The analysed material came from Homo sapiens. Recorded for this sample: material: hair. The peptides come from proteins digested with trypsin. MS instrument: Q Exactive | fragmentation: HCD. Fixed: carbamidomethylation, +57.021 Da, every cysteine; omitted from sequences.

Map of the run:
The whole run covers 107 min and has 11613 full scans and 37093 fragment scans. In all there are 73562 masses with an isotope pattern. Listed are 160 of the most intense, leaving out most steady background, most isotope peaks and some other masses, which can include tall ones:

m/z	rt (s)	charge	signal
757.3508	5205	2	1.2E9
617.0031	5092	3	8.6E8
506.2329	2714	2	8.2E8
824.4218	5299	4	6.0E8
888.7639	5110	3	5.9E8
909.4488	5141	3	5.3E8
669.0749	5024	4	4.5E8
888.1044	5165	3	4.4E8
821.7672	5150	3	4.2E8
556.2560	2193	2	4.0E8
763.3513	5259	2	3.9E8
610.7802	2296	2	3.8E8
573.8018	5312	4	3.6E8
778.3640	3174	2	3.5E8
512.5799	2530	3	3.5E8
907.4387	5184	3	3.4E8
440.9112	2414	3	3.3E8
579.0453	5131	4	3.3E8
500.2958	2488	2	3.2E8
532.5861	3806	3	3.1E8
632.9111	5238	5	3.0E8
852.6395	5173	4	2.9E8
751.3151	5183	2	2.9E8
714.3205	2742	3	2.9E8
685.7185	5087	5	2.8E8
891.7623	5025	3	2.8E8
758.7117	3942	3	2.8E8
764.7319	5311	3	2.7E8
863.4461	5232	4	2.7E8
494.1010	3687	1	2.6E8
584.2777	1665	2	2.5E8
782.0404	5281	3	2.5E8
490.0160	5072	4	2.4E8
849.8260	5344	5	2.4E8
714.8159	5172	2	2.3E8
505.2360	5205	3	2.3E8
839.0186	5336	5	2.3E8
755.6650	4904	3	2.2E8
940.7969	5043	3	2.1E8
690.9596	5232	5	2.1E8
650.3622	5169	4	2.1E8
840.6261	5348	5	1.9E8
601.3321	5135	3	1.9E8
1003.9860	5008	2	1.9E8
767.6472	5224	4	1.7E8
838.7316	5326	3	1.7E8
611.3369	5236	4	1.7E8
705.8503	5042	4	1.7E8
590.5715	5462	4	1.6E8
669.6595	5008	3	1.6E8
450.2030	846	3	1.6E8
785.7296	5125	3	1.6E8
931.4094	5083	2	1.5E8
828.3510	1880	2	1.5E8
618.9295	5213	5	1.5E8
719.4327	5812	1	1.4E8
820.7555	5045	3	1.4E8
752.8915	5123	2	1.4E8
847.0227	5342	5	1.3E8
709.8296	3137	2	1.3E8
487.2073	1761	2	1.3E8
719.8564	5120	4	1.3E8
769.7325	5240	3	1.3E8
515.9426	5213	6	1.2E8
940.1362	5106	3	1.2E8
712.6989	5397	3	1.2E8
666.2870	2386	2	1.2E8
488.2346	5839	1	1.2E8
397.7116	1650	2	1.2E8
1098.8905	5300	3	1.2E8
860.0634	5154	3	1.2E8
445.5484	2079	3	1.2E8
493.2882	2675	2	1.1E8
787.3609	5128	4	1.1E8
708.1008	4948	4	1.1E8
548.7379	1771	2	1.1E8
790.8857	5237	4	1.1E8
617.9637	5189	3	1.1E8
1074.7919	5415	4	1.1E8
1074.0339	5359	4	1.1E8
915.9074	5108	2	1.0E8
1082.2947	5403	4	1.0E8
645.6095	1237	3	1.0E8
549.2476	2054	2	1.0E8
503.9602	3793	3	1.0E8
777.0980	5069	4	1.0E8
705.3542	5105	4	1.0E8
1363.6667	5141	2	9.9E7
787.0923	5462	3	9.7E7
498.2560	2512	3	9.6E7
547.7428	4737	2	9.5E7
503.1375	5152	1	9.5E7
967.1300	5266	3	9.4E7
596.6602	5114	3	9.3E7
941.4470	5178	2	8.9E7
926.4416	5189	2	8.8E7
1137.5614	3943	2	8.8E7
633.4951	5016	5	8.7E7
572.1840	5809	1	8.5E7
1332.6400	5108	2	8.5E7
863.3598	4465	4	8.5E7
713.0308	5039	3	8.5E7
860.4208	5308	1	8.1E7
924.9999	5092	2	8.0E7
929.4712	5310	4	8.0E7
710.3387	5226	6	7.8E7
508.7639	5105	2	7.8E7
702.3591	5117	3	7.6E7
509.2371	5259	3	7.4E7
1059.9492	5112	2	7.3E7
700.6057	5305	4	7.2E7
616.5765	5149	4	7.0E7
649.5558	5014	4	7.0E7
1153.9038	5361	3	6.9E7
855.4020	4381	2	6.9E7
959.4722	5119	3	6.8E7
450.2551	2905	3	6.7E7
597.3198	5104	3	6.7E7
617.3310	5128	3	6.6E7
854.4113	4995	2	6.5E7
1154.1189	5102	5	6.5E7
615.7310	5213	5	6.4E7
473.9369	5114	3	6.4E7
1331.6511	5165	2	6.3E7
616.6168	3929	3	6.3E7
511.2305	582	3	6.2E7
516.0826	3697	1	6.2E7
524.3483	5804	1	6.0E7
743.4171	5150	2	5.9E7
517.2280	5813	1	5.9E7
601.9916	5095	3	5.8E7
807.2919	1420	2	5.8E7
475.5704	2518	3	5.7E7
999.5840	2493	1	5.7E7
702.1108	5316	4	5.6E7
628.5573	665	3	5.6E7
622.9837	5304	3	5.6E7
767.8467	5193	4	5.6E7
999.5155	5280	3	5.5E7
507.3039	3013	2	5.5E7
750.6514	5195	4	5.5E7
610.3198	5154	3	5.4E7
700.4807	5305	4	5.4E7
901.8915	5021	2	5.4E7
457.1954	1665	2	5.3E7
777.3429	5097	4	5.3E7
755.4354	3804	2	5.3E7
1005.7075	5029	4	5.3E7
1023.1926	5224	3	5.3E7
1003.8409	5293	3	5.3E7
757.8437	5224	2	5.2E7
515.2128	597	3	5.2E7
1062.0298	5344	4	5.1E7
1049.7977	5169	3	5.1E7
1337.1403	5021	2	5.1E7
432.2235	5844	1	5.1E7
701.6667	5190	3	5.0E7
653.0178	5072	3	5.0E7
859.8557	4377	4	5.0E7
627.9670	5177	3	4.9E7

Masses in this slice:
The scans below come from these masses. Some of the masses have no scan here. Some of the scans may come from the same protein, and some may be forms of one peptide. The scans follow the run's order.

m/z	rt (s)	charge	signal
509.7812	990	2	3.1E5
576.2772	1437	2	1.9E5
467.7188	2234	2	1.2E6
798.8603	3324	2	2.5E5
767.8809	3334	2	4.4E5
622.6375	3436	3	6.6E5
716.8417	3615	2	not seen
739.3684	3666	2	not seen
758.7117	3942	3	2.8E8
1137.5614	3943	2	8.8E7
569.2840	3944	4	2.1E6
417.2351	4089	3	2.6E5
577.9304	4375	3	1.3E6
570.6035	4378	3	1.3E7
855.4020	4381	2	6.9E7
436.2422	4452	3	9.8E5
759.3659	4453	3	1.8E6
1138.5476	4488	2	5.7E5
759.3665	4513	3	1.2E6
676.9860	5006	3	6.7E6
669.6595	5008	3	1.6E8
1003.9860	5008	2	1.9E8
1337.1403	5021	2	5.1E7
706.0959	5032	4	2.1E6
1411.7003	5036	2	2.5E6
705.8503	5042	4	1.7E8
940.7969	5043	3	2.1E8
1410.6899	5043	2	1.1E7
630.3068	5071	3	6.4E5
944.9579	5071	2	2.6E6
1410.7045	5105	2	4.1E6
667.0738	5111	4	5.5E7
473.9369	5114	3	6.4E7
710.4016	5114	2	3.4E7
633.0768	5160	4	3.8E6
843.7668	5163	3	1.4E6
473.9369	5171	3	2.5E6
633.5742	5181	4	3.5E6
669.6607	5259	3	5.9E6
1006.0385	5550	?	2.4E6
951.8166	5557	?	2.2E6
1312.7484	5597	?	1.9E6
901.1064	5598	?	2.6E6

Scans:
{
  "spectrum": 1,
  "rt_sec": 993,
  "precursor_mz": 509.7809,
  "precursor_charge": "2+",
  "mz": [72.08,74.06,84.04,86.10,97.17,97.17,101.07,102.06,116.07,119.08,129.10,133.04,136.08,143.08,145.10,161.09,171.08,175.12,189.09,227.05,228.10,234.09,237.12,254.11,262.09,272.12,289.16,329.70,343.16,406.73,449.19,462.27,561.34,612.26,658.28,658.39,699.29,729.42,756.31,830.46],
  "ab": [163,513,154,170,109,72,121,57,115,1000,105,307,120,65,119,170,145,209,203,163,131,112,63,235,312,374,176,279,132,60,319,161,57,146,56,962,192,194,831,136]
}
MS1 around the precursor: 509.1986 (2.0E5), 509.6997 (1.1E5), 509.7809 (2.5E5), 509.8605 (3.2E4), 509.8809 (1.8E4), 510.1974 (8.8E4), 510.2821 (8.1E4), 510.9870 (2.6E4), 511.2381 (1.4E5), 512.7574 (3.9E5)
Call: STTAPVVSTR
Confidence: very strong, 99%
Other contenders: nothing close
Assigned peaks: y6 = 658.39, immonium T = 74.06, b3-H2O = 272.12, y6++ = 329.70, y1 = 175.12, b2 = 189.09, y7 = 729.42, a2 = 161.09, immonium V = 72.08, y4 = 462.27, b2-H2O = 171.08, y8 = 830.46, b4-H2O = 343.16, y8-H2O++ = 406.73, y5 = 561.34

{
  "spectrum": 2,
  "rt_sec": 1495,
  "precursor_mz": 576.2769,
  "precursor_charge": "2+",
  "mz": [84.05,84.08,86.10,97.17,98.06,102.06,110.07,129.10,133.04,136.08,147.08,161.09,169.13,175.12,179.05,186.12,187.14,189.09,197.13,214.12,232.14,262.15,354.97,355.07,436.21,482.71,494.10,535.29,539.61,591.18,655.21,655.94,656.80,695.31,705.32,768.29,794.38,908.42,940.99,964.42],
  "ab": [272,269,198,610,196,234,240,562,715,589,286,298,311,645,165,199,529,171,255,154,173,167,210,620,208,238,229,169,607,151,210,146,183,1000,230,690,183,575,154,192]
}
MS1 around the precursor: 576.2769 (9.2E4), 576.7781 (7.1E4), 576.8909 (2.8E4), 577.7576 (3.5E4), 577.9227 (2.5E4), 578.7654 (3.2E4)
Call: GSVNVCVSSSR
Confidence: very strong, 99%
Other contenders: nothing close
Assigned peaks: y6 = 695.31, immonium C(cam) = 133.04, y1 = 175.12, y8 = 908.42, y4 = 436.21, y7 = 794.38, y5 = 535.29, y2 = 262.15

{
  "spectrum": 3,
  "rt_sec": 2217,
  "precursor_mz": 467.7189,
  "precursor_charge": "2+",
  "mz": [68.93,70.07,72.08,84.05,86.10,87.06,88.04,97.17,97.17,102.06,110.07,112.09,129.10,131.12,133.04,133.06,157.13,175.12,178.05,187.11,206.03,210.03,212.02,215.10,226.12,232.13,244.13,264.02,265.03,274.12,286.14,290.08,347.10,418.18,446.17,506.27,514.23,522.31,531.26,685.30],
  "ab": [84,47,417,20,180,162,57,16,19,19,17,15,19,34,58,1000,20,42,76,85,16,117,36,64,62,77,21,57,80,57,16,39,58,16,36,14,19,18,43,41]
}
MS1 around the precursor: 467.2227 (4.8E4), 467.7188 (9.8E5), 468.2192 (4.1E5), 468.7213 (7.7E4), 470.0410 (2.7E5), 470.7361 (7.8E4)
Call: LCEGVGSVN
Confidence: very weak, 30%
Other contenders: nothing close
Assigned peaks: y1 = 133.06, immonium V = 72.08, immonium L/I = 86.10, immonium N = 87.06, internal-SV = 187.11, y2 = 232.13, y2-NH3 = 215.10, internal-VGS-H2O = 226.12, immonium C(cam) = 133.04, internal-CEG = 347.10, b2 = 274.12, b7-H2O = 685.30, internal-CE = 290.08, internal-CEGV = 446.17, internal-VGS = 244.13, immonium E-H2O = 84.05, immonium E = 102.06, internal-EGV = 286.14

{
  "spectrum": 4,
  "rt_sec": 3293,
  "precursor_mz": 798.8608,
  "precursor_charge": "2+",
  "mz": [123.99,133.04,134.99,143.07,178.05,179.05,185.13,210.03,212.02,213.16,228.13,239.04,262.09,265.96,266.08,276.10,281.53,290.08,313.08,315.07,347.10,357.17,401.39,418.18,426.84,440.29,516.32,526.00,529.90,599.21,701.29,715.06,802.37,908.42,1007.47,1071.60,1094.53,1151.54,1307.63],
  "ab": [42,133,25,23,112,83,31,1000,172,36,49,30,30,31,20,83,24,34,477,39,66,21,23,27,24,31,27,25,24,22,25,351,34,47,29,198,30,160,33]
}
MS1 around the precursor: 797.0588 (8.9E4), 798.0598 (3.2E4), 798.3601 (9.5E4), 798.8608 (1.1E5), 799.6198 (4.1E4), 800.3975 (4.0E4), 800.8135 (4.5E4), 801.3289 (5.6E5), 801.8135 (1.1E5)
Call: CEGVGSVNVCVSSSR
Confidence: moderate, 80%
Other contenders: nothing close
Assigned peaks: y11 = 1151.54, a1 = 133.04, b3 = 347.10, y8 = 908.42, b2 = 290.08, y13 = 1307.63, y10 = 1094.53, a2 = 262.09

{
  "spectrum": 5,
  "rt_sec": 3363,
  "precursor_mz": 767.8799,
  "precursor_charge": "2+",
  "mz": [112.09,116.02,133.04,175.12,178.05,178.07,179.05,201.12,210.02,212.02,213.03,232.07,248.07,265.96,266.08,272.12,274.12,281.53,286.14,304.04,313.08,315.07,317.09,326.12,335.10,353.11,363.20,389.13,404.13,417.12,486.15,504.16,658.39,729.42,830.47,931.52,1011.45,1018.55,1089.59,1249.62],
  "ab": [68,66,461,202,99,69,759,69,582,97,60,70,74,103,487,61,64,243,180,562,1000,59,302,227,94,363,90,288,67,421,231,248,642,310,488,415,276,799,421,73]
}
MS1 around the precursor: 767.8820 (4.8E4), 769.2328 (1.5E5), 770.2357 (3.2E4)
Relative to scan 1, the neutral mass is about 516.20 Da heavier. The peaks in common include that scan's y1, y6, y7 and y8.
Call: GDLCASTTAPVVSTR
Confidence: very strong, 99%
Other contenders: nothing close
Assigned peaks: y10 = 1018.55, y6 = 658.39, y8 = 830.47, immonium C(cam) = 133.04, y11 = 1089.59, y9 = 931.52, y7 = 729.42, y1 = 175.12, b3 = 286.14, y3 = 363.20, y12 = 1249.62, immonium R-NH3 = 112.09

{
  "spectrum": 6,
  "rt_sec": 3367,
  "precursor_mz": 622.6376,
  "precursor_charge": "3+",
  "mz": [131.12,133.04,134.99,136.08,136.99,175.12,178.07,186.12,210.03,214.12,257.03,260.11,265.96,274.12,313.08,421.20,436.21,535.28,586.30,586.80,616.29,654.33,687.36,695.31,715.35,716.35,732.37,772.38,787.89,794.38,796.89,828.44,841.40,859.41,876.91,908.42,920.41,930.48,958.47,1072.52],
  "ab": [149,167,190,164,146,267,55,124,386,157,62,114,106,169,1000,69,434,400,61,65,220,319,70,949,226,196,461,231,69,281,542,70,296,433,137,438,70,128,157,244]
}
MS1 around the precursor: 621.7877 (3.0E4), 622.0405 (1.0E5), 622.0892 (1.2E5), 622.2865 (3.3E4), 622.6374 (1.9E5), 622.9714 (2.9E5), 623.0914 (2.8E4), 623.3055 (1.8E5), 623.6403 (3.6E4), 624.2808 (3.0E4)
Compared with scan 2, the neutral mass is about 714.35 Da heavier. The peaks in common include that scan's y1, y4, y5, y6, y7 and y8.
Call: RLCEGVGSVNVCVSSSR
Confidence: very strong, 99%
Other contenders: nothing close
Assigned peaks: y6 = 695.31, y8 = 908.42, y4 = 436.21, b8 = 859.41, y5 = 535.28, y13++ = 654.33, b8-H2O = 841.40, y7 = 794.38, y1 = 175.12, b10 = 1072.52, b7 = 772.38, b6 = 715.35, b5 = 616.29, internal-LC = 274.12, immonium C(cam) = 133.04, b9 = 958.47, internal-VN = 214.12, a9 = 930.48, internal-VN-CO = 186.12, internal-VC = 260.11, a6 = 687.36, b8-H2O++ = 421.20, b11++ isotope = 586.80, b11++ = 586.30

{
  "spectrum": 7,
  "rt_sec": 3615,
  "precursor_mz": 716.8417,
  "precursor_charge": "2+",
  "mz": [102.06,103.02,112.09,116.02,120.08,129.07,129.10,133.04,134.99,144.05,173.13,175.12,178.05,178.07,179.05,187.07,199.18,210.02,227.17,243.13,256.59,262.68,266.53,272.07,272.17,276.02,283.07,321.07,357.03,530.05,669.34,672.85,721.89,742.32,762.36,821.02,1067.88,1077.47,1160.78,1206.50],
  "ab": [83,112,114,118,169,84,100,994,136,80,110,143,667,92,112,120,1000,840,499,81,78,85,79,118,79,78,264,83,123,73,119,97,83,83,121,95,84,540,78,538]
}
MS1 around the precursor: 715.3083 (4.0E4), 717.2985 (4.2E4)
Call: LLEGEEQRLCEG
Confidence: moderate, 75%
Other contenders: nothing close
Assigned peaks: a2 = 199.18, immonium C(cam) = 133.04, y9 = 1077.47, y10 = 1206.50, b2 = 227.17, y6 = 762.36, y2-H2O = 187.07, immonium R-NH3 = 112.09, immonium E = 102.06

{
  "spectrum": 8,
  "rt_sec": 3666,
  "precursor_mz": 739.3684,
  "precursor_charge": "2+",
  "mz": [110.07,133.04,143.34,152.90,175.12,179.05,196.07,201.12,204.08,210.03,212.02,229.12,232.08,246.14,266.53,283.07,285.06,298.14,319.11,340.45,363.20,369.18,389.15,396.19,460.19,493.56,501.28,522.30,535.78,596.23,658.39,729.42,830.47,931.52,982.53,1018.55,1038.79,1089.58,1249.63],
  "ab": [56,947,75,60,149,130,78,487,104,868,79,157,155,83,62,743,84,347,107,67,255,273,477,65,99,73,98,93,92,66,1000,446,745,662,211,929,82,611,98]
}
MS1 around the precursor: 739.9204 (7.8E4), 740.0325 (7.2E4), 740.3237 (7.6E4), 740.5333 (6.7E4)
Against scan 5, this peptide measures about 57.02 Da lighter. Shared peaks include that scan's y3, y6, y7, y8, y9, y10, y11 and y12. Moved by the same mass: scan 5's b3 to 229.12 (b2 here).
Call: DLCASTTAPVVSTR
Confidence: very strong, 99%
Other contenders: nothing close
Assigned peaks: y6 = 658.39, immonium C(cam) = 133.04, y10 = 1018.55, y8 = 830.47, y9 = 931.52, y11 = 1089.58, a2 = 201.12, b3 = 389.15, y7 = 729.42, y3 = 363.20, b2 = 229.12, internal-CA = 232.08, y1 = 175.12, internal-CAS = 319.11, internal-CA-CO = 204.08, b4 = 460.19, y12 = 1249.63

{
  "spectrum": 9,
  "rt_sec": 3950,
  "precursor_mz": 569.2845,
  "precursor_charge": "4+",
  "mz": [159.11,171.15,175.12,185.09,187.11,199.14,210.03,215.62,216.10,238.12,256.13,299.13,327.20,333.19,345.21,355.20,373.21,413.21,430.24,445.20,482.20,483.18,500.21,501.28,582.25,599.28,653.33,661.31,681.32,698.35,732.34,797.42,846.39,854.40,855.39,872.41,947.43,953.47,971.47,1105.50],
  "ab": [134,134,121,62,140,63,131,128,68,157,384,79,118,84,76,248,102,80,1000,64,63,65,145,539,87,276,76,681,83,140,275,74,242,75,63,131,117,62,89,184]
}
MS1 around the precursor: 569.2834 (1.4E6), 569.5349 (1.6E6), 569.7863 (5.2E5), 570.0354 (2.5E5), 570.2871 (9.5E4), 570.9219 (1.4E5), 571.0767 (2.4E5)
Call: VSSVPSNSNVVVGTTNACAPSAR
Confidence: very strong, 99%
Other contenders: nothing close
Assigned peaks: y4 = 430.24, y6 = 661.31, y5 = 501.28, b3-H2O = 256.13, internal-PSNSNV = 599.28, y7 = 732.34, b4-H2O = 355.20, y8 = 846.39, y11 = 1105.50, internal-PSNSN = 500.21, b2 = 187.11, internal-VV-CO = 171.15, a2 = 159.11, b9 = 872.41, y4++ = 215.62, y1 = 175.12, y9 = 947.43, b4 = 373.21, b10 = 971.47, y3 = 333.19, y4-NH3 = 413.21, internal-PSN = 299.13, b7-H2O = 653.33, a4 = 345.21, b9-H2O = 854.40, internal-TN = 216.10, b9-NH3 = 855.39, internal-VV = 199.14, b10-H2O = 953.47, internal-PS = 185.09

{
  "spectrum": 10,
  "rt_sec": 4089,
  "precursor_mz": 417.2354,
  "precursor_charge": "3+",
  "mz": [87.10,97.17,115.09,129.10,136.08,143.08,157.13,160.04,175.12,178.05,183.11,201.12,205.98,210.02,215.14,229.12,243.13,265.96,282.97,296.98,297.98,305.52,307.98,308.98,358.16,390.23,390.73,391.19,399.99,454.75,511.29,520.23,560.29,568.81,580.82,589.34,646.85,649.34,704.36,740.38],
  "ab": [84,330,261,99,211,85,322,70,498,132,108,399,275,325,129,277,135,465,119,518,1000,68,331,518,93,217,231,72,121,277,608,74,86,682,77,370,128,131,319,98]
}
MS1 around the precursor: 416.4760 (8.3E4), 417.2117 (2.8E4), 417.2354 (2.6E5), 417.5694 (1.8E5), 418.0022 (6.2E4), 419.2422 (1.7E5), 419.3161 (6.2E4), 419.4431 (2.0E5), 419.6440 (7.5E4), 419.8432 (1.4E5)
Call: LDIEIATYRR
Confidence: very strong, 99%
Other contenders: nothing close
Assigned peaks: y9++ = 568.81, y8++ = 511.29, y1 = 175.12, a2 = 201.12, b2 = 229.12, y7++ = 454.75, y6++ = 390.23, immonium Y = 136.08, y5-NH3 = 649.34, internal-DIE = 358.16, y9-NH3++ = 560.29

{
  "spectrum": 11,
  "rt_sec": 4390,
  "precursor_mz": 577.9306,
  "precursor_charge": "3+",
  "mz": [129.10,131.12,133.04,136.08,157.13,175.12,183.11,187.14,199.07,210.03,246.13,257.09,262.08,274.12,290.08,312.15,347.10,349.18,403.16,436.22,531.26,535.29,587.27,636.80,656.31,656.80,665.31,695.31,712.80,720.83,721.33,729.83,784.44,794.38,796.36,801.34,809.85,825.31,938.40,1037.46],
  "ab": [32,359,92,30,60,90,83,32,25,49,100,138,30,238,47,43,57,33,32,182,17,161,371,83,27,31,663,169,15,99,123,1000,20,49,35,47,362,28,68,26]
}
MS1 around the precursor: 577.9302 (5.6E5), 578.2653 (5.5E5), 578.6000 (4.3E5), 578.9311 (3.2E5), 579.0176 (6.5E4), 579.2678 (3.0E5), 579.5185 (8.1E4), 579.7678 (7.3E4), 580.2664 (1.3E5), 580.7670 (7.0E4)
Call: unidentified

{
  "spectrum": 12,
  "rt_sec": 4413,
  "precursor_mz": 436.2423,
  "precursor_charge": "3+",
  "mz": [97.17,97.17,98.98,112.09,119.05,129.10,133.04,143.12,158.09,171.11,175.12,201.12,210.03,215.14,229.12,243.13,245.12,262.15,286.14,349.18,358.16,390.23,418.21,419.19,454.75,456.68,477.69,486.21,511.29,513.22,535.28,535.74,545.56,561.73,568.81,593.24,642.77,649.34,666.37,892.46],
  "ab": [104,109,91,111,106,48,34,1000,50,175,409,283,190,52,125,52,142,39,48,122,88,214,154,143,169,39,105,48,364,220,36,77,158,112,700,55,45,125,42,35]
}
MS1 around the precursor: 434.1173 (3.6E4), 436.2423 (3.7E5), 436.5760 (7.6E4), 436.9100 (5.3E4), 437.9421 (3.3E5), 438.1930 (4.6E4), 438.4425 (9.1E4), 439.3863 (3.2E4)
Relative to scan 10, the neutral mass is about 57.02 Da heavier. Shared peaks include that scan's y1, y6++, y7++, y8++ and y9++. Moved by the same mass: that scan's b2 to 286.14 (b3 here).
Call: GLDIEIATYRR
Confidence: very strong, 99%
Other contenders: nothing close
Assigned peaks: a2 = 143.12, y9++ = 568.81, y1 = 175.12, y8++ = 511.29, internal-LD-CO = 201.12, y6++ = 390.23, b2 = 171.11, y7++ = 454.75, internal-LD = 229.12, y5-NH3 = 649.34, immonium R-NH3 = 112.09, internal-DIE = 358.16, internal-IE-CO = 215.14, internal-IE = 243.13, y1-NH3 = 158.09, b3 = 286.14, y5 = 666.37

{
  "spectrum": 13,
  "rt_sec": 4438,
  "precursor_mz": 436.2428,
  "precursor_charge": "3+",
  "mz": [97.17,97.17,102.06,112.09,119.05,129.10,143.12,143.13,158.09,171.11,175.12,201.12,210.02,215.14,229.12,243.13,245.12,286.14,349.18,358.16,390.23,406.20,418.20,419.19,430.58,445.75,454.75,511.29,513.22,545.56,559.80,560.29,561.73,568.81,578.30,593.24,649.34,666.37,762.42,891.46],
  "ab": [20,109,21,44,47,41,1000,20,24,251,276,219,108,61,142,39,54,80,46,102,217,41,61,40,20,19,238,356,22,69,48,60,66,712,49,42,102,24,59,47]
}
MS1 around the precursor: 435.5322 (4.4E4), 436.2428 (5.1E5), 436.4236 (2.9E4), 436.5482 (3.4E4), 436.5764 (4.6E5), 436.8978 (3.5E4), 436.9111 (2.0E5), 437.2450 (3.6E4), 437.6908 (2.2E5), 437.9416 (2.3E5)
Same precursor as scan 12 and at about the same time. Recurring here: that scan's b2, b3, y1, y5, y6++, y7++, y8++ and y9++.
Call: GLDIEIATYRR
Confidence: very strong, 99%
Other contenders: nothing close
Assigned peaks: a2 = 143.12, y9++ = 568.81, y8++ = 511.29, y1 = 175.12, b2 = 171.11, y7++ = 454.75, internal-LD-CO = 201.12, y6++ = 390.23, internal-LD = 229.12, internal-DIE = 358.16, y5-NH3 = 649.34, b3 = 286.14, internal-IE-CO = 215.14, y9-NH3++ = 560.29, y6-NH3 = 762.42, y4-NH3 = 578.30, y9-H2O++ = 559.80, immonium R-NH3 = 112.09, internal-IE = 243.13, y5 = 666.37, y1-NH3 = 158.09, immonium E = 102.06, y7-H2O++ = 445.75

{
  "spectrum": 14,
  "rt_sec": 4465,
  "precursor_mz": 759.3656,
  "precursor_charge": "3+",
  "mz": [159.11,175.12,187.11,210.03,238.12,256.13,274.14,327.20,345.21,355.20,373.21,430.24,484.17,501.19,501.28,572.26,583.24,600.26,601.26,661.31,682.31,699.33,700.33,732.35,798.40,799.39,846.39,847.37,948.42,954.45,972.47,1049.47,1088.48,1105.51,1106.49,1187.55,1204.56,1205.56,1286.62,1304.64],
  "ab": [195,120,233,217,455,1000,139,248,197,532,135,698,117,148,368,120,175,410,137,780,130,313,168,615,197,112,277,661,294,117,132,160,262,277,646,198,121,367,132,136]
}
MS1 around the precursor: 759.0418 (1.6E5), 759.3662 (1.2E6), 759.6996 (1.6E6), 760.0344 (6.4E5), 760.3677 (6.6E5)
Call: VSSVPSNSN(+0.98)VVVGTTN(+0.98)ACAPSAR
Confidence: weak, 50%
Other contenders: VSSVPSN(+0.98)SNVVVGTTN(+0.98)ACAPSAR (weak, 45%)
Assigned peaks for the leading candidate: b3-H2O = 256.13, y6 = 661.31, y4 = 430.24, y8 = 847.37, y11 = 1106.49, y7 = 732.35, b4-H2O = 355.20, internal-PSNSN(+0.98)V = 600.26, y5 = 501.28, y12 = 1205.56, y9 = 948.42, y11-H2O = 1088.48, b2 = 187.11, y12-H2O = 1187.55, a4 = 345.21, a2 = 159.11, y10 = 1049.47, internal-PSNSN(+0.98) = 501.19, b3 = 274.14, y13 = 1304.64, b4 = 373.21, b10 = 972.47, y13-H2O = 1286.62, y1 = 175.12, b10-H2O = 954.45

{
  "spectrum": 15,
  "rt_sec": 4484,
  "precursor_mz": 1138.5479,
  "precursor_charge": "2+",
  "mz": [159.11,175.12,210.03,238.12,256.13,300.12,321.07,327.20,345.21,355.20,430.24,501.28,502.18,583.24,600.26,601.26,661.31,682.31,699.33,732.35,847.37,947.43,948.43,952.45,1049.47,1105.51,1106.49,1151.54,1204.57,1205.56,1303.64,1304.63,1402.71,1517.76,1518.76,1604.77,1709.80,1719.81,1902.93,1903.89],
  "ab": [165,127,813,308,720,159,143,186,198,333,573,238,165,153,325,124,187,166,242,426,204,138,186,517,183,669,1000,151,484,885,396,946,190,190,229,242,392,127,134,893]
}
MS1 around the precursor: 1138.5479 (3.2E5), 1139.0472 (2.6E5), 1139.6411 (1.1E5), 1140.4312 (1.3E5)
Against scan 9, the neutral mass is about 1.97 Da heavier. Shared peaks include that scan's y1, y4, y5, y6 and y7.
Call: VSSVPSN(+0.98)SNVVVGTTN(+0.98)ACAPSAR
Confidence: strong, 95%
Other contenders: nothing close
Assigned peaks: y11 = 1106.49, y13 = 1304.63, y19 = 1903.89, y12 = 1205.56, b3-H2O = 256.13, y4 = 430.24, y19++ = 952.45, y7 = 732.35, b4-H2O = 355.20, internal-PSN(+0.98)SNV = 600.26, y16 = 1604.77, y5 = 501.28, y8 = 847.37, y6 = 661.31, y9 = 948.43, y10 = 1049.47, a2 = 159.11, internal-PSN(+0.98) = 300.12, y1 = 175.12, y17 = 1719.81

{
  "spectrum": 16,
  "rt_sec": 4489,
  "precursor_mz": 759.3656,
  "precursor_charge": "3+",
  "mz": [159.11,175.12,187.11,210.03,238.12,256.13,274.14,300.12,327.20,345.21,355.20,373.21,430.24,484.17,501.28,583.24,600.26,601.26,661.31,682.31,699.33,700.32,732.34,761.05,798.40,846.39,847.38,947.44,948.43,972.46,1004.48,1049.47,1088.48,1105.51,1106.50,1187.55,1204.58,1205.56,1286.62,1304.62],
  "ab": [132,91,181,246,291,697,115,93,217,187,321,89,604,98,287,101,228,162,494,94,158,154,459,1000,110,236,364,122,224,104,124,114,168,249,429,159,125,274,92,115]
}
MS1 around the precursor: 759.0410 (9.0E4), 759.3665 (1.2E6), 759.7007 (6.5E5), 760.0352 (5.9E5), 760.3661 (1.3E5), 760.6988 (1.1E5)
The same neutral mass as scan 15, in a different charge state and at about the same time. Shared peaks include scan 15's y6, y7, y8, y9, y10, y11, y12 and y13.
Call: VSSVPSN(+0.98)SNVVVGTTN(+0.98)ACAPSAR
Confidence: weak, 50%
Other contenders: VSSVPSNSN(+0.98)VVVGTTN(+0.98)ACAPSAR (weak, 45%)
Assigned peaks for the leading candidate: b3-H2O = 256.13, y4 = 430.24, y6 = 661.31, y7 = 732.34, y11 = 1106.50, y8 = 847.38, b4-H2O = 355.20, y5 = 501.28, y12 = 1205.56, internal-PSN(+0.98)SNV = 600.26, y9 = 948.43, a4 = 345.21, b2 = 187.11, y11-H2O = 1088.48, y12-H2O = 1187.55, a2 = 159.11, y13 = 1304.62, b3 = 274.14, y10 = 1049.47, b10 = 972.46, internal-PSN(+0.98) = 300.12, y13-H2O = 1286.62, y1 = 175.12, b4 = 373.21

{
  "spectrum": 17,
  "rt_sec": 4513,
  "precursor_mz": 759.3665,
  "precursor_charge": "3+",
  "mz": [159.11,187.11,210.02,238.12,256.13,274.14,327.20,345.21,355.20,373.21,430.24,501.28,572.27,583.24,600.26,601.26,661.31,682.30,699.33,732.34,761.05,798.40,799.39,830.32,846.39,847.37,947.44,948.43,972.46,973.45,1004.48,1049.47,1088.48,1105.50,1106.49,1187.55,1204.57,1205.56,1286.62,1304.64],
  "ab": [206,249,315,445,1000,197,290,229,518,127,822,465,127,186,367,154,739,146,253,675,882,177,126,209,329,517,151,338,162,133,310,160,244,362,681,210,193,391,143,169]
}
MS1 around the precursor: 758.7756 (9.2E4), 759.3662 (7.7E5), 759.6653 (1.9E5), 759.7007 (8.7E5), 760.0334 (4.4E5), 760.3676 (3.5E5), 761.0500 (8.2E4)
Same neutral mass as scan 15, at another charge and at about the same time. The peaks in common include scan 15's y6, y7, y8, y9, y10, y11, y12 and y13.
Call: VSSVPSN(+0.98)SNVVVGTTN(+0.98)ACAPSAR
Confidence: weak, 55%
Other contenders: VSSVPSNSN(+0.98)VVVGTTN(+0.98)ACAPSAR (weak, 40%)
Assigned peaks for the leading candidate: b3-H2O = 256.13, y4 = 430.24, y6 = 661.31, y11 = 1106.49, y7 = 732.34, b4-H2O = 355.20, y8 = 847.37, y5 = 501.28, y12 = 1205.56, internal-PSN(+0.98)SNV = 600.26, y9 = 948.43, b2 = 187.11, y11-H2O = 1088.48, a4 = 345.21, y12-H2O = 1187.55, a2 = 159.11, b3 = 274.14, y13 = 1304.64, b10 = 972.46, y10 = 1049.47, y13-H2O = 1286.62, b4 = 373.21

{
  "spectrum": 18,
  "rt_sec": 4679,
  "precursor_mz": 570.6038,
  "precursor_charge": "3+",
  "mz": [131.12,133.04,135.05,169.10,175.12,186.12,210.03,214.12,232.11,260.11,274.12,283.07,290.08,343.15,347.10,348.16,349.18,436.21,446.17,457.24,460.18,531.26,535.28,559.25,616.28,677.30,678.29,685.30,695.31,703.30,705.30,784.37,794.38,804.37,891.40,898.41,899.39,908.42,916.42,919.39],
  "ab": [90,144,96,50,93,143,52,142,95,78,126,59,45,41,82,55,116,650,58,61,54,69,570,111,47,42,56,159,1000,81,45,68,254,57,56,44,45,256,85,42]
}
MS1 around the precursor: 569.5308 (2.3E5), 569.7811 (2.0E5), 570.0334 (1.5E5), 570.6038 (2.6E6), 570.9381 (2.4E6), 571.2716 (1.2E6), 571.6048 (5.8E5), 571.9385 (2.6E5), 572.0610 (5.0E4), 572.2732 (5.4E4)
Compared with scan 6, this peptide measures about 156.10 Da lighter. Shared peaks include scan 6's y1, y4, y5, y6, y7 and y8. Moved by the same mass: that scan's b5 to 460.18 (b4 here), b6 to 559.25 (b5 here), b7 to 616.28 (b6 here), b8 to 703.30 (b7 here), b10 to 916.42 (b9 here).
Call: LCEGVGSVNVCVSSSR
Confidence: very strong, 99%
Other contenders: nothing close
Assigned peaks: y6 = 695.31, y4 = 436.21, y5 = 535.28, y8 = 908.42, y7 = 794.38, b7-H2O = 685.30, immonium C(cam) = 133.04, internal-VN-CO = 186.12, internal-VN = 214.12, b2 = 274.12, y3 = 349.18, b5 = 559.25, internal-VC-CO = 232.11, y1 = 175.12, b9 = 916.42, internal-CEG = 347.10, b7 = 703.30, internal-VC = 260.11, a5 = 531.26, b8-H2O = 784.37, internal-CEGV = 446.17, y8-NH3 = 891.40, y6-NH3 = 678.29, y6++ = 348.16, b4 = 460.18, b6 = 616.28, b9-NH3 = 899.39, internal-CE = 290.08, b9-H2O = 898.41, y6-H2O = 677.30

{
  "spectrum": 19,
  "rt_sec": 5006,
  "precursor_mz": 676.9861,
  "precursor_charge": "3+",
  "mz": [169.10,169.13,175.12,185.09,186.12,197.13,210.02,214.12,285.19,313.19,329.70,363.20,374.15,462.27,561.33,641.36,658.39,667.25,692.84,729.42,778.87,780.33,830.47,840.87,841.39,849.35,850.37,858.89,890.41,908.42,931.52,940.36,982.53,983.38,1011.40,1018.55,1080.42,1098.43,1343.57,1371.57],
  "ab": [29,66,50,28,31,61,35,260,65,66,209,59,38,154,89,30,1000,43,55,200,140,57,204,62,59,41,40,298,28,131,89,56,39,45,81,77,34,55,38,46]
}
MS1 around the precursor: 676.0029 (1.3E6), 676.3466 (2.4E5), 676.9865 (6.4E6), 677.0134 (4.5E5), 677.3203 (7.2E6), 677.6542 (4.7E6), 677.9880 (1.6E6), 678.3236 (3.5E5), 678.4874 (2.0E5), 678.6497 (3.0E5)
Against scan 5, the neutral mass is about 494.19 Da heavier. Recurring here: scan 5's y1, y3, y6, y7, y8, y9 and y10. Moved by the same mass: scan 5's b3 to 780.33 (b8 here).
Call: GGVVCGDLCASTTAPVVSTR with a sodium ion in place of a proton (+21.982 Da) (unlocalised)
Confidence: strong, 90%
Other contenders: nothing close
Assigned peaks: y6 = 658.39, y16++ = 858.89, b3 = 214.12, y6++ = 329.70, y8 = 830.47, y7 = 729.42, y4 = 462.27, y15++ = 778.87, y17++ = 908.42, y5 = 561.33, y9 = 931.52, b10 = 1011.40, y10 = 1018.55, internal-PV-CO = 169.13, b4 = 313.19, a4 = 285.19, internal-PV = 197.13, y3 = 363.20, b8 = 780.33, b9 = 940.36, b11 = 1098.43, y1 = 175.12, b14 = 1371.57, b7 = 667.25, y16-NH3++ = 850.37, a14 = 1343.57, b11-H2O = 1080.42, a3 = 186.12, y6-NH3 = 641.36, internal-AP = 169.10

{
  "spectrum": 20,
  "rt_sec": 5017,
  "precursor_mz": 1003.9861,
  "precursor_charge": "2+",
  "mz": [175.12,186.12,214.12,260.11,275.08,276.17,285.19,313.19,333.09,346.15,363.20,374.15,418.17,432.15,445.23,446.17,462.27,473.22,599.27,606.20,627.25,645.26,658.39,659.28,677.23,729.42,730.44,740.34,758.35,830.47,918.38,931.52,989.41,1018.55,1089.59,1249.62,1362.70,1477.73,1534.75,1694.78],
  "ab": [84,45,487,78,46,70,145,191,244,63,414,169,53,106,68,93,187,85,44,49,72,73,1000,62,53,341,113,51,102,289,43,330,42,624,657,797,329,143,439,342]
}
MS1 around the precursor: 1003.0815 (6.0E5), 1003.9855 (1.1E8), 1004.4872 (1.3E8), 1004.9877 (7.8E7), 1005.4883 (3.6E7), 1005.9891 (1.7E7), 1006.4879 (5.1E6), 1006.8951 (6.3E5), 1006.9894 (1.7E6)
Compared with scan 19, this peptide measures about 21.98 Da lighter. Recurring here: scan 19's y1, y3, y4, y6, y7, y8, y9 and y10. Moved by the same mass: that scan's b7 to 645.26, b8 to 758.35, b9 to 918.38, b10 to 989.41.
Call: GGVVCGDLCASTTAPVVSTR
Confidence: very strong, 99%
Other contenders: nothing close
Assigned peaks: y6 = 658.39, y12 = 1249.62, y11 = 1089.59, y10 = 1018.55, b3 = 214.12, y15 = 1534.75, y3 = 363.20, y16 = 1694.78, y7 = 729.42, y9 = 931.52, y13 = 1362.70, y8 = 830.47, internal-CGD = 333.09, b4 = 313.19, y4 = 462.27, a4 = 285.19, y14 = 1477.73, internal-VCGD = 432.15, b8 = 758.35, internal-CGDL = 446.17, b5 = 473.22, y1 = 175.12, internal-VC = 260.11, b7 = 645.26, b7-H2O = 627.25, y2 = 276.17, a5 = 445.23, b8-H2O = 740.34, a3 = 186.12, b9 = 918.38, b10 = 989.41

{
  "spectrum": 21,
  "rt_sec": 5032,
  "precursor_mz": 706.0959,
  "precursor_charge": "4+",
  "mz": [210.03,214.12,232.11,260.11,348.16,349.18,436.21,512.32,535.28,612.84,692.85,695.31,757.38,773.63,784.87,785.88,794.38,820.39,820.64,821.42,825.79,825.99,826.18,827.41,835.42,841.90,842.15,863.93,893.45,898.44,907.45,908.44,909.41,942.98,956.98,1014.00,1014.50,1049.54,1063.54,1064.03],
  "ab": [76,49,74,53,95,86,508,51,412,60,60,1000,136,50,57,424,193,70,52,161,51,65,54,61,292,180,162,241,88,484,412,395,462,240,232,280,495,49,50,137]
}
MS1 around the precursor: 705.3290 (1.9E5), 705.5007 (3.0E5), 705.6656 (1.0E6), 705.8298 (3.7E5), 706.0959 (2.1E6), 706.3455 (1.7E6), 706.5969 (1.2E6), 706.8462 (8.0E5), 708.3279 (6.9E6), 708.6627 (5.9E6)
Compared with scan 6, the neutral mass is about 955.46 Da heavier. Shared peaks include that scan's y4, y5, y6 and y7. Shifted by that mass, divided by the ion's charge: scan 6's b11++ to 1064.03 (b19++ here).
Call: RLLEGEEQRLCEGVGSVN(+0.98)VCVSSSR
Confidence: strong, 95%
Other contenders: nothing close
Assigned peaks: y6 = 695.31, y4 = 436.21, b18++ = 1014.50, b16-H2O++ = 898.44, y8 = 909.41, b13++ = 785.88, b16++ = 907.45, y5 = 535.28, b14++ = 835.42, b15++ = 863.93, b17++ = 956.98, y7 = 794.38, b19++ = 1064.03, b12++ = 757.38, y6++ = 348.16, y3 = 349.18, internal-VC-CO = 232.11, b10++ = 612.84, b11++ = 692.85, internal-VC = 260.11, b4 = 512.32, internal-GVG = 214.12

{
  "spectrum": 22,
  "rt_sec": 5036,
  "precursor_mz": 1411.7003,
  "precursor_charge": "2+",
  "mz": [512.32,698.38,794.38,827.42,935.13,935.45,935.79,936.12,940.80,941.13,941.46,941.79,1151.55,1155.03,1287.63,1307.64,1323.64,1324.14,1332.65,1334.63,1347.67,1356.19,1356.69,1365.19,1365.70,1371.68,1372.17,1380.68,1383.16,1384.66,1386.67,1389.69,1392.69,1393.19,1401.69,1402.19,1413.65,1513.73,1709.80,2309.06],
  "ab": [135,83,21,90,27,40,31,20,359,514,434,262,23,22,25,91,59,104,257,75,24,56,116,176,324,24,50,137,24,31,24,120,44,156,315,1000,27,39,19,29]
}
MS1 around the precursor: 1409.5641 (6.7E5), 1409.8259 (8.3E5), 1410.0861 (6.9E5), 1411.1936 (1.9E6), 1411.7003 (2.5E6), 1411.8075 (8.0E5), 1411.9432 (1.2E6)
Call: RLLEGEEQRLCEGVGSVNVCVSSSR picked at isotope +2
Confidence: strong, 90%
Other contenders: nothing close
Assigned peaks: prec-H2O++ isotope = 1402.19, prec-H2O++ = 1401.69, y24++ = 1332.65, b4 = 512.32, y13 = 1307.64, b7 = 827.42, b6 = 698.38, b12 = 1513.73, y21 = 2309.06, y11 = 1151.55, y21++ = 1155.03, y7 = 794.38, y16 = 1709.80

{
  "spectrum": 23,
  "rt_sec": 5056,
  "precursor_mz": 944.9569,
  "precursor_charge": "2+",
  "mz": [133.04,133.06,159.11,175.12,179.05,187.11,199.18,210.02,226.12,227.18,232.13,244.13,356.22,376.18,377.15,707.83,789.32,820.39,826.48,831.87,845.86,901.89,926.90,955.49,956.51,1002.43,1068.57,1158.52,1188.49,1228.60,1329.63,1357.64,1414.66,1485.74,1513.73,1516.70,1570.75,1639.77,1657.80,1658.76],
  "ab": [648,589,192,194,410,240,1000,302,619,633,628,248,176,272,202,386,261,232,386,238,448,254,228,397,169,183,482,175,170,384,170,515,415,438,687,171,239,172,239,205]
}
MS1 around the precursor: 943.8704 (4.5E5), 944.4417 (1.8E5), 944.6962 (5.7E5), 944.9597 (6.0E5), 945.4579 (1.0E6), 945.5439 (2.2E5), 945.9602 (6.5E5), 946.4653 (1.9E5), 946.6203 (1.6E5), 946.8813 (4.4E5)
Call: LLEGEEQRLCEGVGSVN
Confidence: very strong, 99%
Other contenders: nothing close
Assigned peaks: a2 = 199.18, b13 = 1513.73, immonium C(cam) = 133.04, b2 = 227.18, y2 = 232.13, internal-VGS-H2O = 226.12, y1 = 133.06, b11 = 1357.64, b9 = 1068.57, a13 = 1485.74, b12 = 1414.66, b8 = 955.49, b12++ = 707.83, b10 = 1228.60, y4 = 376.18, internal-VGS = 244.13, internal-SV = 187.11, b15 = 1657.80, b14 = 1570.75, y15++ = 831.87, b15-H2O++ = 820.39, internal-SV-CO = 159.11, b3 = 356.22, b15-H2O = 1639.77, y12-H2O = 1329.63

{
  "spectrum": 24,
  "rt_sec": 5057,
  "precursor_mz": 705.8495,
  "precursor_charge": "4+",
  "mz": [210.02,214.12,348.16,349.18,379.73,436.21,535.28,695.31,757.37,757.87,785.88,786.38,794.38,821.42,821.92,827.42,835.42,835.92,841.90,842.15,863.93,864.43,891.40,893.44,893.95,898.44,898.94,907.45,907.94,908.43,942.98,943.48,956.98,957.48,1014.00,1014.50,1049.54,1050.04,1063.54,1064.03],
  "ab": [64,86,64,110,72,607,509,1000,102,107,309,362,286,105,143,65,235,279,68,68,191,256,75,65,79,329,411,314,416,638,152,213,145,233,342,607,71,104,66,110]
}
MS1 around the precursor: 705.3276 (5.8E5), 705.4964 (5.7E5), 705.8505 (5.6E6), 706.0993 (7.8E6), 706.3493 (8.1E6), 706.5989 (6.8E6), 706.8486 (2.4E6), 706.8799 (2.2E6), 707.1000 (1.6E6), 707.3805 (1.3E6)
Against scan 21, the neutral mass is about 0.99 Da lighter. Shared peaks include scan 21's b16++, b17++, y3, y4, y5, y6, y6++ and y7. Moved by the same mass, divided by the ion's charge: scan 21's b18++ to 1014.00, b19++ to 1063.54, y8 to 908.43.
Call: RLLEGEEQRLCEGVGSVNVCVSSSR
Confidence: very strong, 99%
Other contenders: nothing close
Assigned peaks: y6 = 695.31, y8 = 908.43, b18++ isotope = 1014.50, y4 = 436.21, y5 = 535.28, b16++ isotope = 907.94, b16-NH3++ = 898.94, b13++ isotope = 786.38, b18++ = 1014.00, b16-H2O++ = 898.44, b16++ = 907.45, b13++ = 785.88, y7 = 794.38, b14++ isotope = 835.92, b15++ isotope = 864.43, b14++ = 835.42, b17++ isotope = 957.48, b15++ = 863.93, b17++ = 956.98, y3 = 349.18, b19++ isotope = 1064.03, b12++ isotope = 757.87, b12++ = 757.37, internal-VN = 214.12, y8-NH3 = 891.40, b19++ = 1063.54, b7 = 827.42, y6++ = 348.16

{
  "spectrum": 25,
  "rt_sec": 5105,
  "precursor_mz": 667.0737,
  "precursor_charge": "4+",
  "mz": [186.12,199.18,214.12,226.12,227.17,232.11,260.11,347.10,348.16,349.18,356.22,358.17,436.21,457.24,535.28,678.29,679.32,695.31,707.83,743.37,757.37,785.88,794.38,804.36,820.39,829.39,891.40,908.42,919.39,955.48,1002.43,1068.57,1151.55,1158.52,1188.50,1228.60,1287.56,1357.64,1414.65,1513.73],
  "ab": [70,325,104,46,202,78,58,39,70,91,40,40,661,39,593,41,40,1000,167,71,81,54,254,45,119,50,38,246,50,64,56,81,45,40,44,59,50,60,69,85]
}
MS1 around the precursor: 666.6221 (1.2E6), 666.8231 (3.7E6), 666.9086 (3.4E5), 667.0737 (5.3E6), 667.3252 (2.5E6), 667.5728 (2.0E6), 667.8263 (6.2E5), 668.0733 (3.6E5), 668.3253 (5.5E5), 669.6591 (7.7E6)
Call: LLEGEEQRLCEGVGSVNVCVSSSR picked at isotope +1
Confidence: very strong, 99%
Other contenders: nothing close
Assigned peaks: y6 = 695.31, y4 = 436.21, y5 = 535.28, a2 = 199.18, y7 = 794.38, y8 = 908.42, b2 = 227.17, b12++ = 707.83, b15-H2O++ = 820.39, internal-VN = 214.12, y3 = 349.18, b13 = 1513.73, b13++ = 757.37, b9 = 1068.57, internal-VC-CO = 232.11, internal-VN-CO = 186.12, y6++ = 348.16, b8 = 955.48, b11 = 1357.64, b10 = 1228.60, internal-VC = 260.11, b14++ = 785.88, b15++ = 829.39, y11 = 1151.55, y6-NH3 = 678.29, b11++ = 679.32, internal-GSVN = 358.17, b3 = 356.22, internal-CEG = 347.10, y8-NH3 = 891.40

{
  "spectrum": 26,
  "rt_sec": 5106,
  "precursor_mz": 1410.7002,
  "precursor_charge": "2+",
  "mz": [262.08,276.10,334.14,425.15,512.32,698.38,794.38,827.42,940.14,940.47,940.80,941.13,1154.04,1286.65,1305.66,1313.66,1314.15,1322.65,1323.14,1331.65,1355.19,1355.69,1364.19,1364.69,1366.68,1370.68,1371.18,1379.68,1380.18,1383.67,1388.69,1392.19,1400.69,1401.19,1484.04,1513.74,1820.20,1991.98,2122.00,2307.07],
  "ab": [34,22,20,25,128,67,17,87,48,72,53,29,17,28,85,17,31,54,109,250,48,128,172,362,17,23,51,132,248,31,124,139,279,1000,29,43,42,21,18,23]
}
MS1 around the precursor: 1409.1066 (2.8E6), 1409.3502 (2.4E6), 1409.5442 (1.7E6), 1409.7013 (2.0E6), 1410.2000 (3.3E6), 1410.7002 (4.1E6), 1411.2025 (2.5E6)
Call: RLLEGEEQRLCEGVGSVNVCVSSSR
Confidence: weak, 60%
Other contenders: nothing close
Assigned peaks: b4 = 512.32, b7 = 827.42, b6 = 698.38, b12 = 1513.74, b11-H2O = 1366.68, y7 = 794.38

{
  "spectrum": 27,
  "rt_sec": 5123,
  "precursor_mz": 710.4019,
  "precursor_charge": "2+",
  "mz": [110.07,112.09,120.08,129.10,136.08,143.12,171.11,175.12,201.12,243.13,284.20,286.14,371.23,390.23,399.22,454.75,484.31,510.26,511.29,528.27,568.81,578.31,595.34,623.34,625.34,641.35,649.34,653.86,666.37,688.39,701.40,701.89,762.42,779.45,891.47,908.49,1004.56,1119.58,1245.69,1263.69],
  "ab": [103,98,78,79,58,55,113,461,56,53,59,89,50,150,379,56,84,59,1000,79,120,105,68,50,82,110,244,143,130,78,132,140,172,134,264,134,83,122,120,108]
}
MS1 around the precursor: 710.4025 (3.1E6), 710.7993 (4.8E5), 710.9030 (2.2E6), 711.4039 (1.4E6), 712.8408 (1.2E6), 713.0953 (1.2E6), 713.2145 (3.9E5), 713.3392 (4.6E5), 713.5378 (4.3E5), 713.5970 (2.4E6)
Relative to scan 13, this peptide measures about 113.08 Da heavier. The peaks in common include that scan's y1, y5, y6++, y7++, y8++ and y9++. Moved by the same mass: scan 13's b2 to 284.20 (b3 here), b3 to 399.22 (b4 here).
Call: LGLDIEIATYRR
Confidence: very strong, 99%
Other contenders: nothing close
Assigned peaks: y8++ = 511.29, y1 = 175.12, b4 = 399.22, y7-NH3 = 891.47, y5-NH3 = 649.34, y6-NH3 = 762.42, y6++ = 390.23, y11++ = 653.86, prec-NH3++ = 701.89, y6 = 779.45, y7 = 908.49, prec-H2O++ = 701.40, y5 = 666.37, y9-NH3 = 1119.58, y9++ = 568.81, b11 = 1245.69, b2 = 171.11, b6 = 641.35, y4-NH3 = 578.31, immonium R-NH3 = 112.09, internal-GLD = 286.14, y8-NH3 = 1004.56, y10++ = 625.34, y4 = 595.34, b3 = 284.20, immonium Y = 136.08, y7++ = 454.75, a2 = 143.12, internal-IE = 243.13, b11++ = 623.34, a4 = 371.23

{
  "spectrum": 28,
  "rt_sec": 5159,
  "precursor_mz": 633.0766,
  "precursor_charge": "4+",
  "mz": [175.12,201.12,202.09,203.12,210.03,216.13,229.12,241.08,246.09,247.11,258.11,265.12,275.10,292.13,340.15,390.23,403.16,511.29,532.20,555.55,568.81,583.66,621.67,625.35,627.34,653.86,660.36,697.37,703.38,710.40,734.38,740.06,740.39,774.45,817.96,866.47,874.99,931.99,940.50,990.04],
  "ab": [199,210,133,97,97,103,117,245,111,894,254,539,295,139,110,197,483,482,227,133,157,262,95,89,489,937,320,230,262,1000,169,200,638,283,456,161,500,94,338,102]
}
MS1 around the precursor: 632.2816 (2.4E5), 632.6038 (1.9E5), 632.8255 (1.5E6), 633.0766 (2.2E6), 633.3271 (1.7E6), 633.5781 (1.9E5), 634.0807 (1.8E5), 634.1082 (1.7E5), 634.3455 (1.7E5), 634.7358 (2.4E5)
Call: EYQEVMNSKLGLDIEIATYRR picked at isotope +1
Confidence: very strong, 99%
Other contenders: nothing close
Assigned peaks: y12++ = 710.40, y11++ = 653.86, a2 = 265.12, y15++ = 874.99, y16+++ = 627.34, b3-H2O = 403.16, y8++ = 511.29, y14++ = 817.96, y16++ = 940.50, y17+++ = 660.36, b2-H2O = 275.10, y13++ = 774.45, y15+++ = 583.66, y18+++ = 703.38, internal-QE = 258.11, b4-H2O = 532.20, internal-EV-CO = 201.12, y1 = 175.12, y6++ = 390.23, y15-NH3++ = 866.47, y9++ = 568.81, internal-YQ = 292.13, internal-EV = 229.12, internal-MN = 246.09, internal-SK = 216.13, y17++ = 990.04, y16-NH3++ = 931.99, y10++ = 625.35

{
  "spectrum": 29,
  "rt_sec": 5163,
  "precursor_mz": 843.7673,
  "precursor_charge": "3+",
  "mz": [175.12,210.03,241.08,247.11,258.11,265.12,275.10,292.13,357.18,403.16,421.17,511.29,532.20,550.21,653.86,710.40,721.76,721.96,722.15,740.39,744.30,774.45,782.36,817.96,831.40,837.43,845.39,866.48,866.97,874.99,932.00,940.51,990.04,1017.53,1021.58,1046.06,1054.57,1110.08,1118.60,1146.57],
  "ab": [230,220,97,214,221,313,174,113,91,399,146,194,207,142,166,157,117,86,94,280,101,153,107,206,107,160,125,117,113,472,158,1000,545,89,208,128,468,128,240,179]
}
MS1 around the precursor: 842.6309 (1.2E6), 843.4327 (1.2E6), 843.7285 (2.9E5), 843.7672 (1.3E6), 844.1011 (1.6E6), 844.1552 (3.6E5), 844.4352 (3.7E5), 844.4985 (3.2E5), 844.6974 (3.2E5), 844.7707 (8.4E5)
Call: EYQEVMNSKLGLDIEIATYRR picked at isotope +1
Confidence: very strong, 99%
Other contenders: nothing close
Assigned peaks: y16++ = 940.51, y17++ = 990.04, y15++ = 874.99, y18++ = 1054.57, b3-H2O = 403.16, a2 = 265.12, y19++ = 1118.60, y1 = 175.12, internal-QE = 258.11, y8 = 1021.58, b4-H2O = 532.20, y14++ = 817.96, y8++ = 511.29, b2-H2O = 275.10, y11++ = 653.86, prec-H2O+++ = 837.43, y16-NH3++ = 932.00, y12++ = 710.40, y13++ = 774.45, b3 = 421.17, b4 = 550.21, y18-NH3++ = 1046.06, y19-NH3++ = 1110.08, internal-YQ = 292.13, internal-QEV = 357.18

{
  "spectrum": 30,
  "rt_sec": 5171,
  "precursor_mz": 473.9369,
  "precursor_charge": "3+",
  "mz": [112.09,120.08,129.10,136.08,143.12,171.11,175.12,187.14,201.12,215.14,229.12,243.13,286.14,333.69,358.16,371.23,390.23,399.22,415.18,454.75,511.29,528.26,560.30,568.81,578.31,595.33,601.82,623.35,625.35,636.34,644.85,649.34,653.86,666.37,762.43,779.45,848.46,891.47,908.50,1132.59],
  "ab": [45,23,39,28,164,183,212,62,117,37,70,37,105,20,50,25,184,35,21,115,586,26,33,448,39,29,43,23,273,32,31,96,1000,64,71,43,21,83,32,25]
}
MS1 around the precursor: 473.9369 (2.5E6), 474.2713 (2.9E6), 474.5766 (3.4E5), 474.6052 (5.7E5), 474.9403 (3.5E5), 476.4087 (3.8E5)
The same neutral mass as scan 27, in a different charge state. The peaks in common include that scan's y6, y6++, y7, y7++, y8++, y9++, y10++ and y11++.
Call: LGLDIEIATYRR
Confidence: very strong, 99%
Other contenders: nothing close
Assigned peaks: y11++ = 653.86, y8++ = 511.29, y9++ = 568.81, y10++ = 625.35, y1 = 175.12, y6++ = 390.23, b2 = 171.11, a2 = 143.12, internal-LD-CO = 201.12, y7++ = 454.75, internal-GLD = 286.14, y5-NH3 = 649.34, y7-NH3 = 891.47, y6-NH3 = 762.43, internal-LD = 229.12, y5 = 666.37, internal-DIE = 358.16, immonium R-NH3 = 112.09, y6 = 779.45, y4-NH3 = 578.31, internal-IE = 243.13, internal-IE-CO = 215.14, b4 = 399.22, y9-NH3++ = 560.30, y7 = 908.50, y11-H2O++ = 644.85, y4 = 595.33, immonium Y = 136.08, a4 = 371.23, b11++ = 623.35, y5++ = 333.69

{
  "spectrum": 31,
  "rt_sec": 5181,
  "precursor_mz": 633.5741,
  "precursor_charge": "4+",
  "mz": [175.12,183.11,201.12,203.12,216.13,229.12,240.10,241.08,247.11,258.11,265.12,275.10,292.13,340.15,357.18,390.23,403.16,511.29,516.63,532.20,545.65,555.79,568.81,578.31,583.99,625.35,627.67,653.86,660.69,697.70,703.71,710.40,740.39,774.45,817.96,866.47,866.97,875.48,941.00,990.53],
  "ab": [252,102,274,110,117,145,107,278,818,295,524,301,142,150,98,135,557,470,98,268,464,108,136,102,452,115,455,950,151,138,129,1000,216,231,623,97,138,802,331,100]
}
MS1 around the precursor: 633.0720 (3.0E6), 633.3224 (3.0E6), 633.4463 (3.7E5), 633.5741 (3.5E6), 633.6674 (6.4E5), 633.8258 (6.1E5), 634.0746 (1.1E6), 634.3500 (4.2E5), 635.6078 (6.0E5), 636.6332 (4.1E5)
Call: EYQEVMN(+0.98)SKLGLDIEIATYRR picked at isotope +2
Confidence: strong, 90%
Other contenders: nothing close
Assigned peaks: y12++ = 710.40, y11++ = 653.86, y15++ = 875.48, y14++ = 817.96, b3-H2O = 403.16, a2 = 265.12, y8++ = 511.29, y14+++ = 545.65, y16+++ = 627.67, y15+++ = 583.99, y16++ = 941.00, b2-H2O = 275.10, internal-QE = 258.11, internal-EV-CO = 201.12, b4-H2O = 532.20, y1 = 175.12, y13++ = 774.45, y17+++ = 660.69, internal-EV = 229.12, internal-YQ = 292.13, y15-NH3++ = 866.97, y9++ = 568.81, y6++ = 390.23, y18+++ = 703.71, internal-SK = 216.13, y10++ = 625.35, internal-QE-H2O = 240.10, y17++ = 990.53, y13+++ = 516.63, internal-QEV = 357.18, y15-H2O++ = 866.47

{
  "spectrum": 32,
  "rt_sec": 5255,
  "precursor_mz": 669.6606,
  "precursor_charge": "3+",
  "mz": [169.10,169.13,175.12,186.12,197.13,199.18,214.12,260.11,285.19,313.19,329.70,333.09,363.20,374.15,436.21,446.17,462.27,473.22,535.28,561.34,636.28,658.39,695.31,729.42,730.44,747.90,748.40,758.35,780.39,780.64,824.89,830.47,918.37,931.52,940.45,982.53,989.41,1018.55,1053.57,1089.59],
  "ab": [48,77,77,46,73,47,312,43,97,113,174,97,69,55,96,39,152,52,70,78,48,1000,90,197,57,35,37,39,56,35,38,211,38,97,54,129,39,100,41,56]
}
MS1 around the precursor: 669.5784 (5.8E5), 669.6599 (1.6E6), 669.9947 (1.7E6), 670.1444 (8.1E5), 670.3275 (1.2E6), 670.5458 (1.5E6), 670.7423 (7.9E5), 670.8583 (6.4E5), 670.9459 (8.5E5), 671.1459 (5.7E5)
Same neutral mass as scan 20, in a different charge state, but 4 min later. Recurring here: scan 20's y3, y4, y6, y7, y8, y9, y10 and y11.
Call: GGVVCGDLCASTTAPVVSTR
Confidence: very strong, 99%
Other contenders: nothing close
Assigned peaks: y6 = 658.39, b3 = 214.12, y8 = 830.47, y7 = 729.42, y6++ = 329.70, y4 = 462.27, b4 = 313.19, y10 = 1018.55, y9 = 931.52, internal-CGD = 333.09, a4 = 285.19, y5 = 561.34, y1 = 175.12, internal-PV-CO = 169.13, internal-PV = 197.13, y3 = 363.20, y11 = 1089.59, b5 = 473.22, internal-AP = 169.10, a3 = 186.12, internal-VC = 260.11, internal-CGDL = 446.17, b10 = 989.41, b8 = 758.35

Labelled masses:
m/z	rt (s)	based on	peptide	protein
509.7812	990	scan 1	STTAPVVSTR	KRT86 (or a close relative)
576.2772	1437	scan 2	GSVNVCVSSSR	KRT86 (or a close relative)
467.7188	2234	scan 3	LCEGVGSVN (only a guess)	KRT86 (or a close relative), if the peptide is right
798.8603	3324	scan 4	CEGVGSVNVCVSSSR (uncertain)	KRT86 (or a close relative), if the peptide is right
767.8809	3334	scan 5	GDLCASTTAPVVSTR	KRT86 (or a close relative)
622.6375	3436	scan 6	RLCEGVGSVNVCVSSSR	KRT86 (or a close relative)
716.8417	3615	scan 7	LLEGEEQRLCEG (uncertain)	KRT86 (or a close relative), if the peptide is right
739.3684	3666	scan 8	DLCASTTAPVVSTR	KRT86 (or a close relative)
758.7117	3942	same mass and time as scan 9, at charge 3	VSSVPSNSNVVVGTTNACAPSAR	KRT86 (or a close relative)
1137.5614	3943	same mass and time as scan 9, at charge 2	VSSVPSNSNVVVGTTNACAPSAR	KRT86 (or a close relative)
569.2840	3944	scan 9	VSSVPSNSNVVVGTTNACAPSAR	KRT86 (or a close relative)
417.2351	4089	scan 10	LDIEIATYRR	KRT86 (or a close relative)
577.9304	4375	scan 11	no label	-
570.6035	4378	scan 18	LCEGVGSVNVCVSSSR	KRT86 (or a close relative)
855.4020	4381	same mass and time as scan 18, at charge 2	LCEGVGSVNVCVSSSR	KRT86 (or a close relative)
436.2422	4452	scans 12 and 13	GLDIEIATYRR	KRT86 (or a close relative)
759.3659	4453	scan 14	VSSVPSNSN(+0.98)VVVGTTN(+0.98)ACAPSAR (site uncertain)	KRT86 (or a close relative)
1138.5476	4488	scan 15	VSSVPSN(+0.98)SNVVVGTTN(+0.98)ACAPSAR	KRT86 (or a close relative)
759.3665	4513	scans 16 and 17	VSSVPSN(+0.98)SNVVVGTTN(+0.98)ACAPSAR (site uncertain)	KRT86 (or a close relative)
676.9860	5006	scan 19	GGVVCGDLCASTTAPVVSTR + a sodium ion in place of a proton (+21.982 Da) (site open)	KRT86 (or a close relative)
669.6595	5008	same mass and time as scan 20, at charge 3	GGVVCGDLCASTTAPVVSTR	KRT86 (or a close relative)
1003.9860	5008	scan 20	GGVVCGDLCASTTAPVVSTR	KRT86 (or a close relative)
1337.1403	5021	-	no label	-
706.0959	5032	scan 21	RLLEGEEQRLCEGVGSVN(+0.98)VCVSSSR	KRT86 (or a close relative)
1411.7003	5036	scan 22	RLLEGEEQRLCEGVGSVNVCVSSSR picked at isotope +2	KRT86 (or a close relative)
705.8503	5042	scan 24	RLLEGEEQRLCEGVGSVNVCVSSSR	KRT86 (or a close relative)
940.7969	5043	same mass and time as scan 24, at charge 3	RLLEGEEQRLCEGVGSVNVCVSSSR	KRT86 (or a close relative)
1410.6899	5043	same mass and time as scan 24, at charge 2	RLLEGEEQRLCEGVGSVNVCVSSSR	KRT86 (or a close relative)
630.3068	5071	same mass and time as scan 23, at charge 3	LLEGEEQRLCEGVGSVN	KRT86 (or a close relative)
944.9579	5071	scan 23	LLEGEEQRLCEGVGSVN	KRT86 (or a close relative)
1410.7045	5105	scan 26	RLLEGEEQRLCEGVGSVNVCVSSSR (uncertain)	KRT86 (or a close relative), if the peptide is right
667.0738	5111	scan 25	LLEGEEQRLCEGVGSVNVCVSSSR picked at isotope +1	KRT86 (or a close relative)
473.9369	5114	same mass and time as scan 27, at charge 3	LGLDIEIATYRR	KRT86 (or a close relative)
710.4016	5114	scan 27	LGLDIEIATYRR	KRT86 (or a close relative)
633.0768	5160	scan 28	EYQEVMNSKLGLDIEIATYRR picked at isotope +1	KRT86 (or a close relative)
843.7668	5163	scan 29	EYQEVMNSKLGLDIEIATYRR picked at isotope +1	KRT86 (or a close relative)
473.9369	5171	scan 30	LGLDIEIATYRR	KRT86 (or a close relative)
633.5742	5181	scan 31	EYQEVMN(+0.98)SKLGLDIEIATYRR picked at isotope +2	KRT86 (or a close relative)
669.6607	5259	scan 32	GGVVCGDLCASTTAPVVSTR	KRT86 (or a close relative)
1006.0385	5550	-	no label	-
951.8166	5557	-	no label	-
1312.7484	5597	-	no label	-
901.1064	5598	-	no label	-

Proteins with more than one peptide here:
- Scans 1, 2, 5, 6, 8, 9, 10, 12, 13, 14, 15, 16, 17, 18, 19, 20, 21, 22, 23, 24, 25, 27, 28, 29, 30, 31 and 32: 15 peptides of Keratin, type II cuticular Hb6 (KRT86, O43790). These scans cover residues 388-475 of its 486 residues. 7 of the peptides could also come from a close relative. Scans 3, 4, 7 and 26 may belong here too.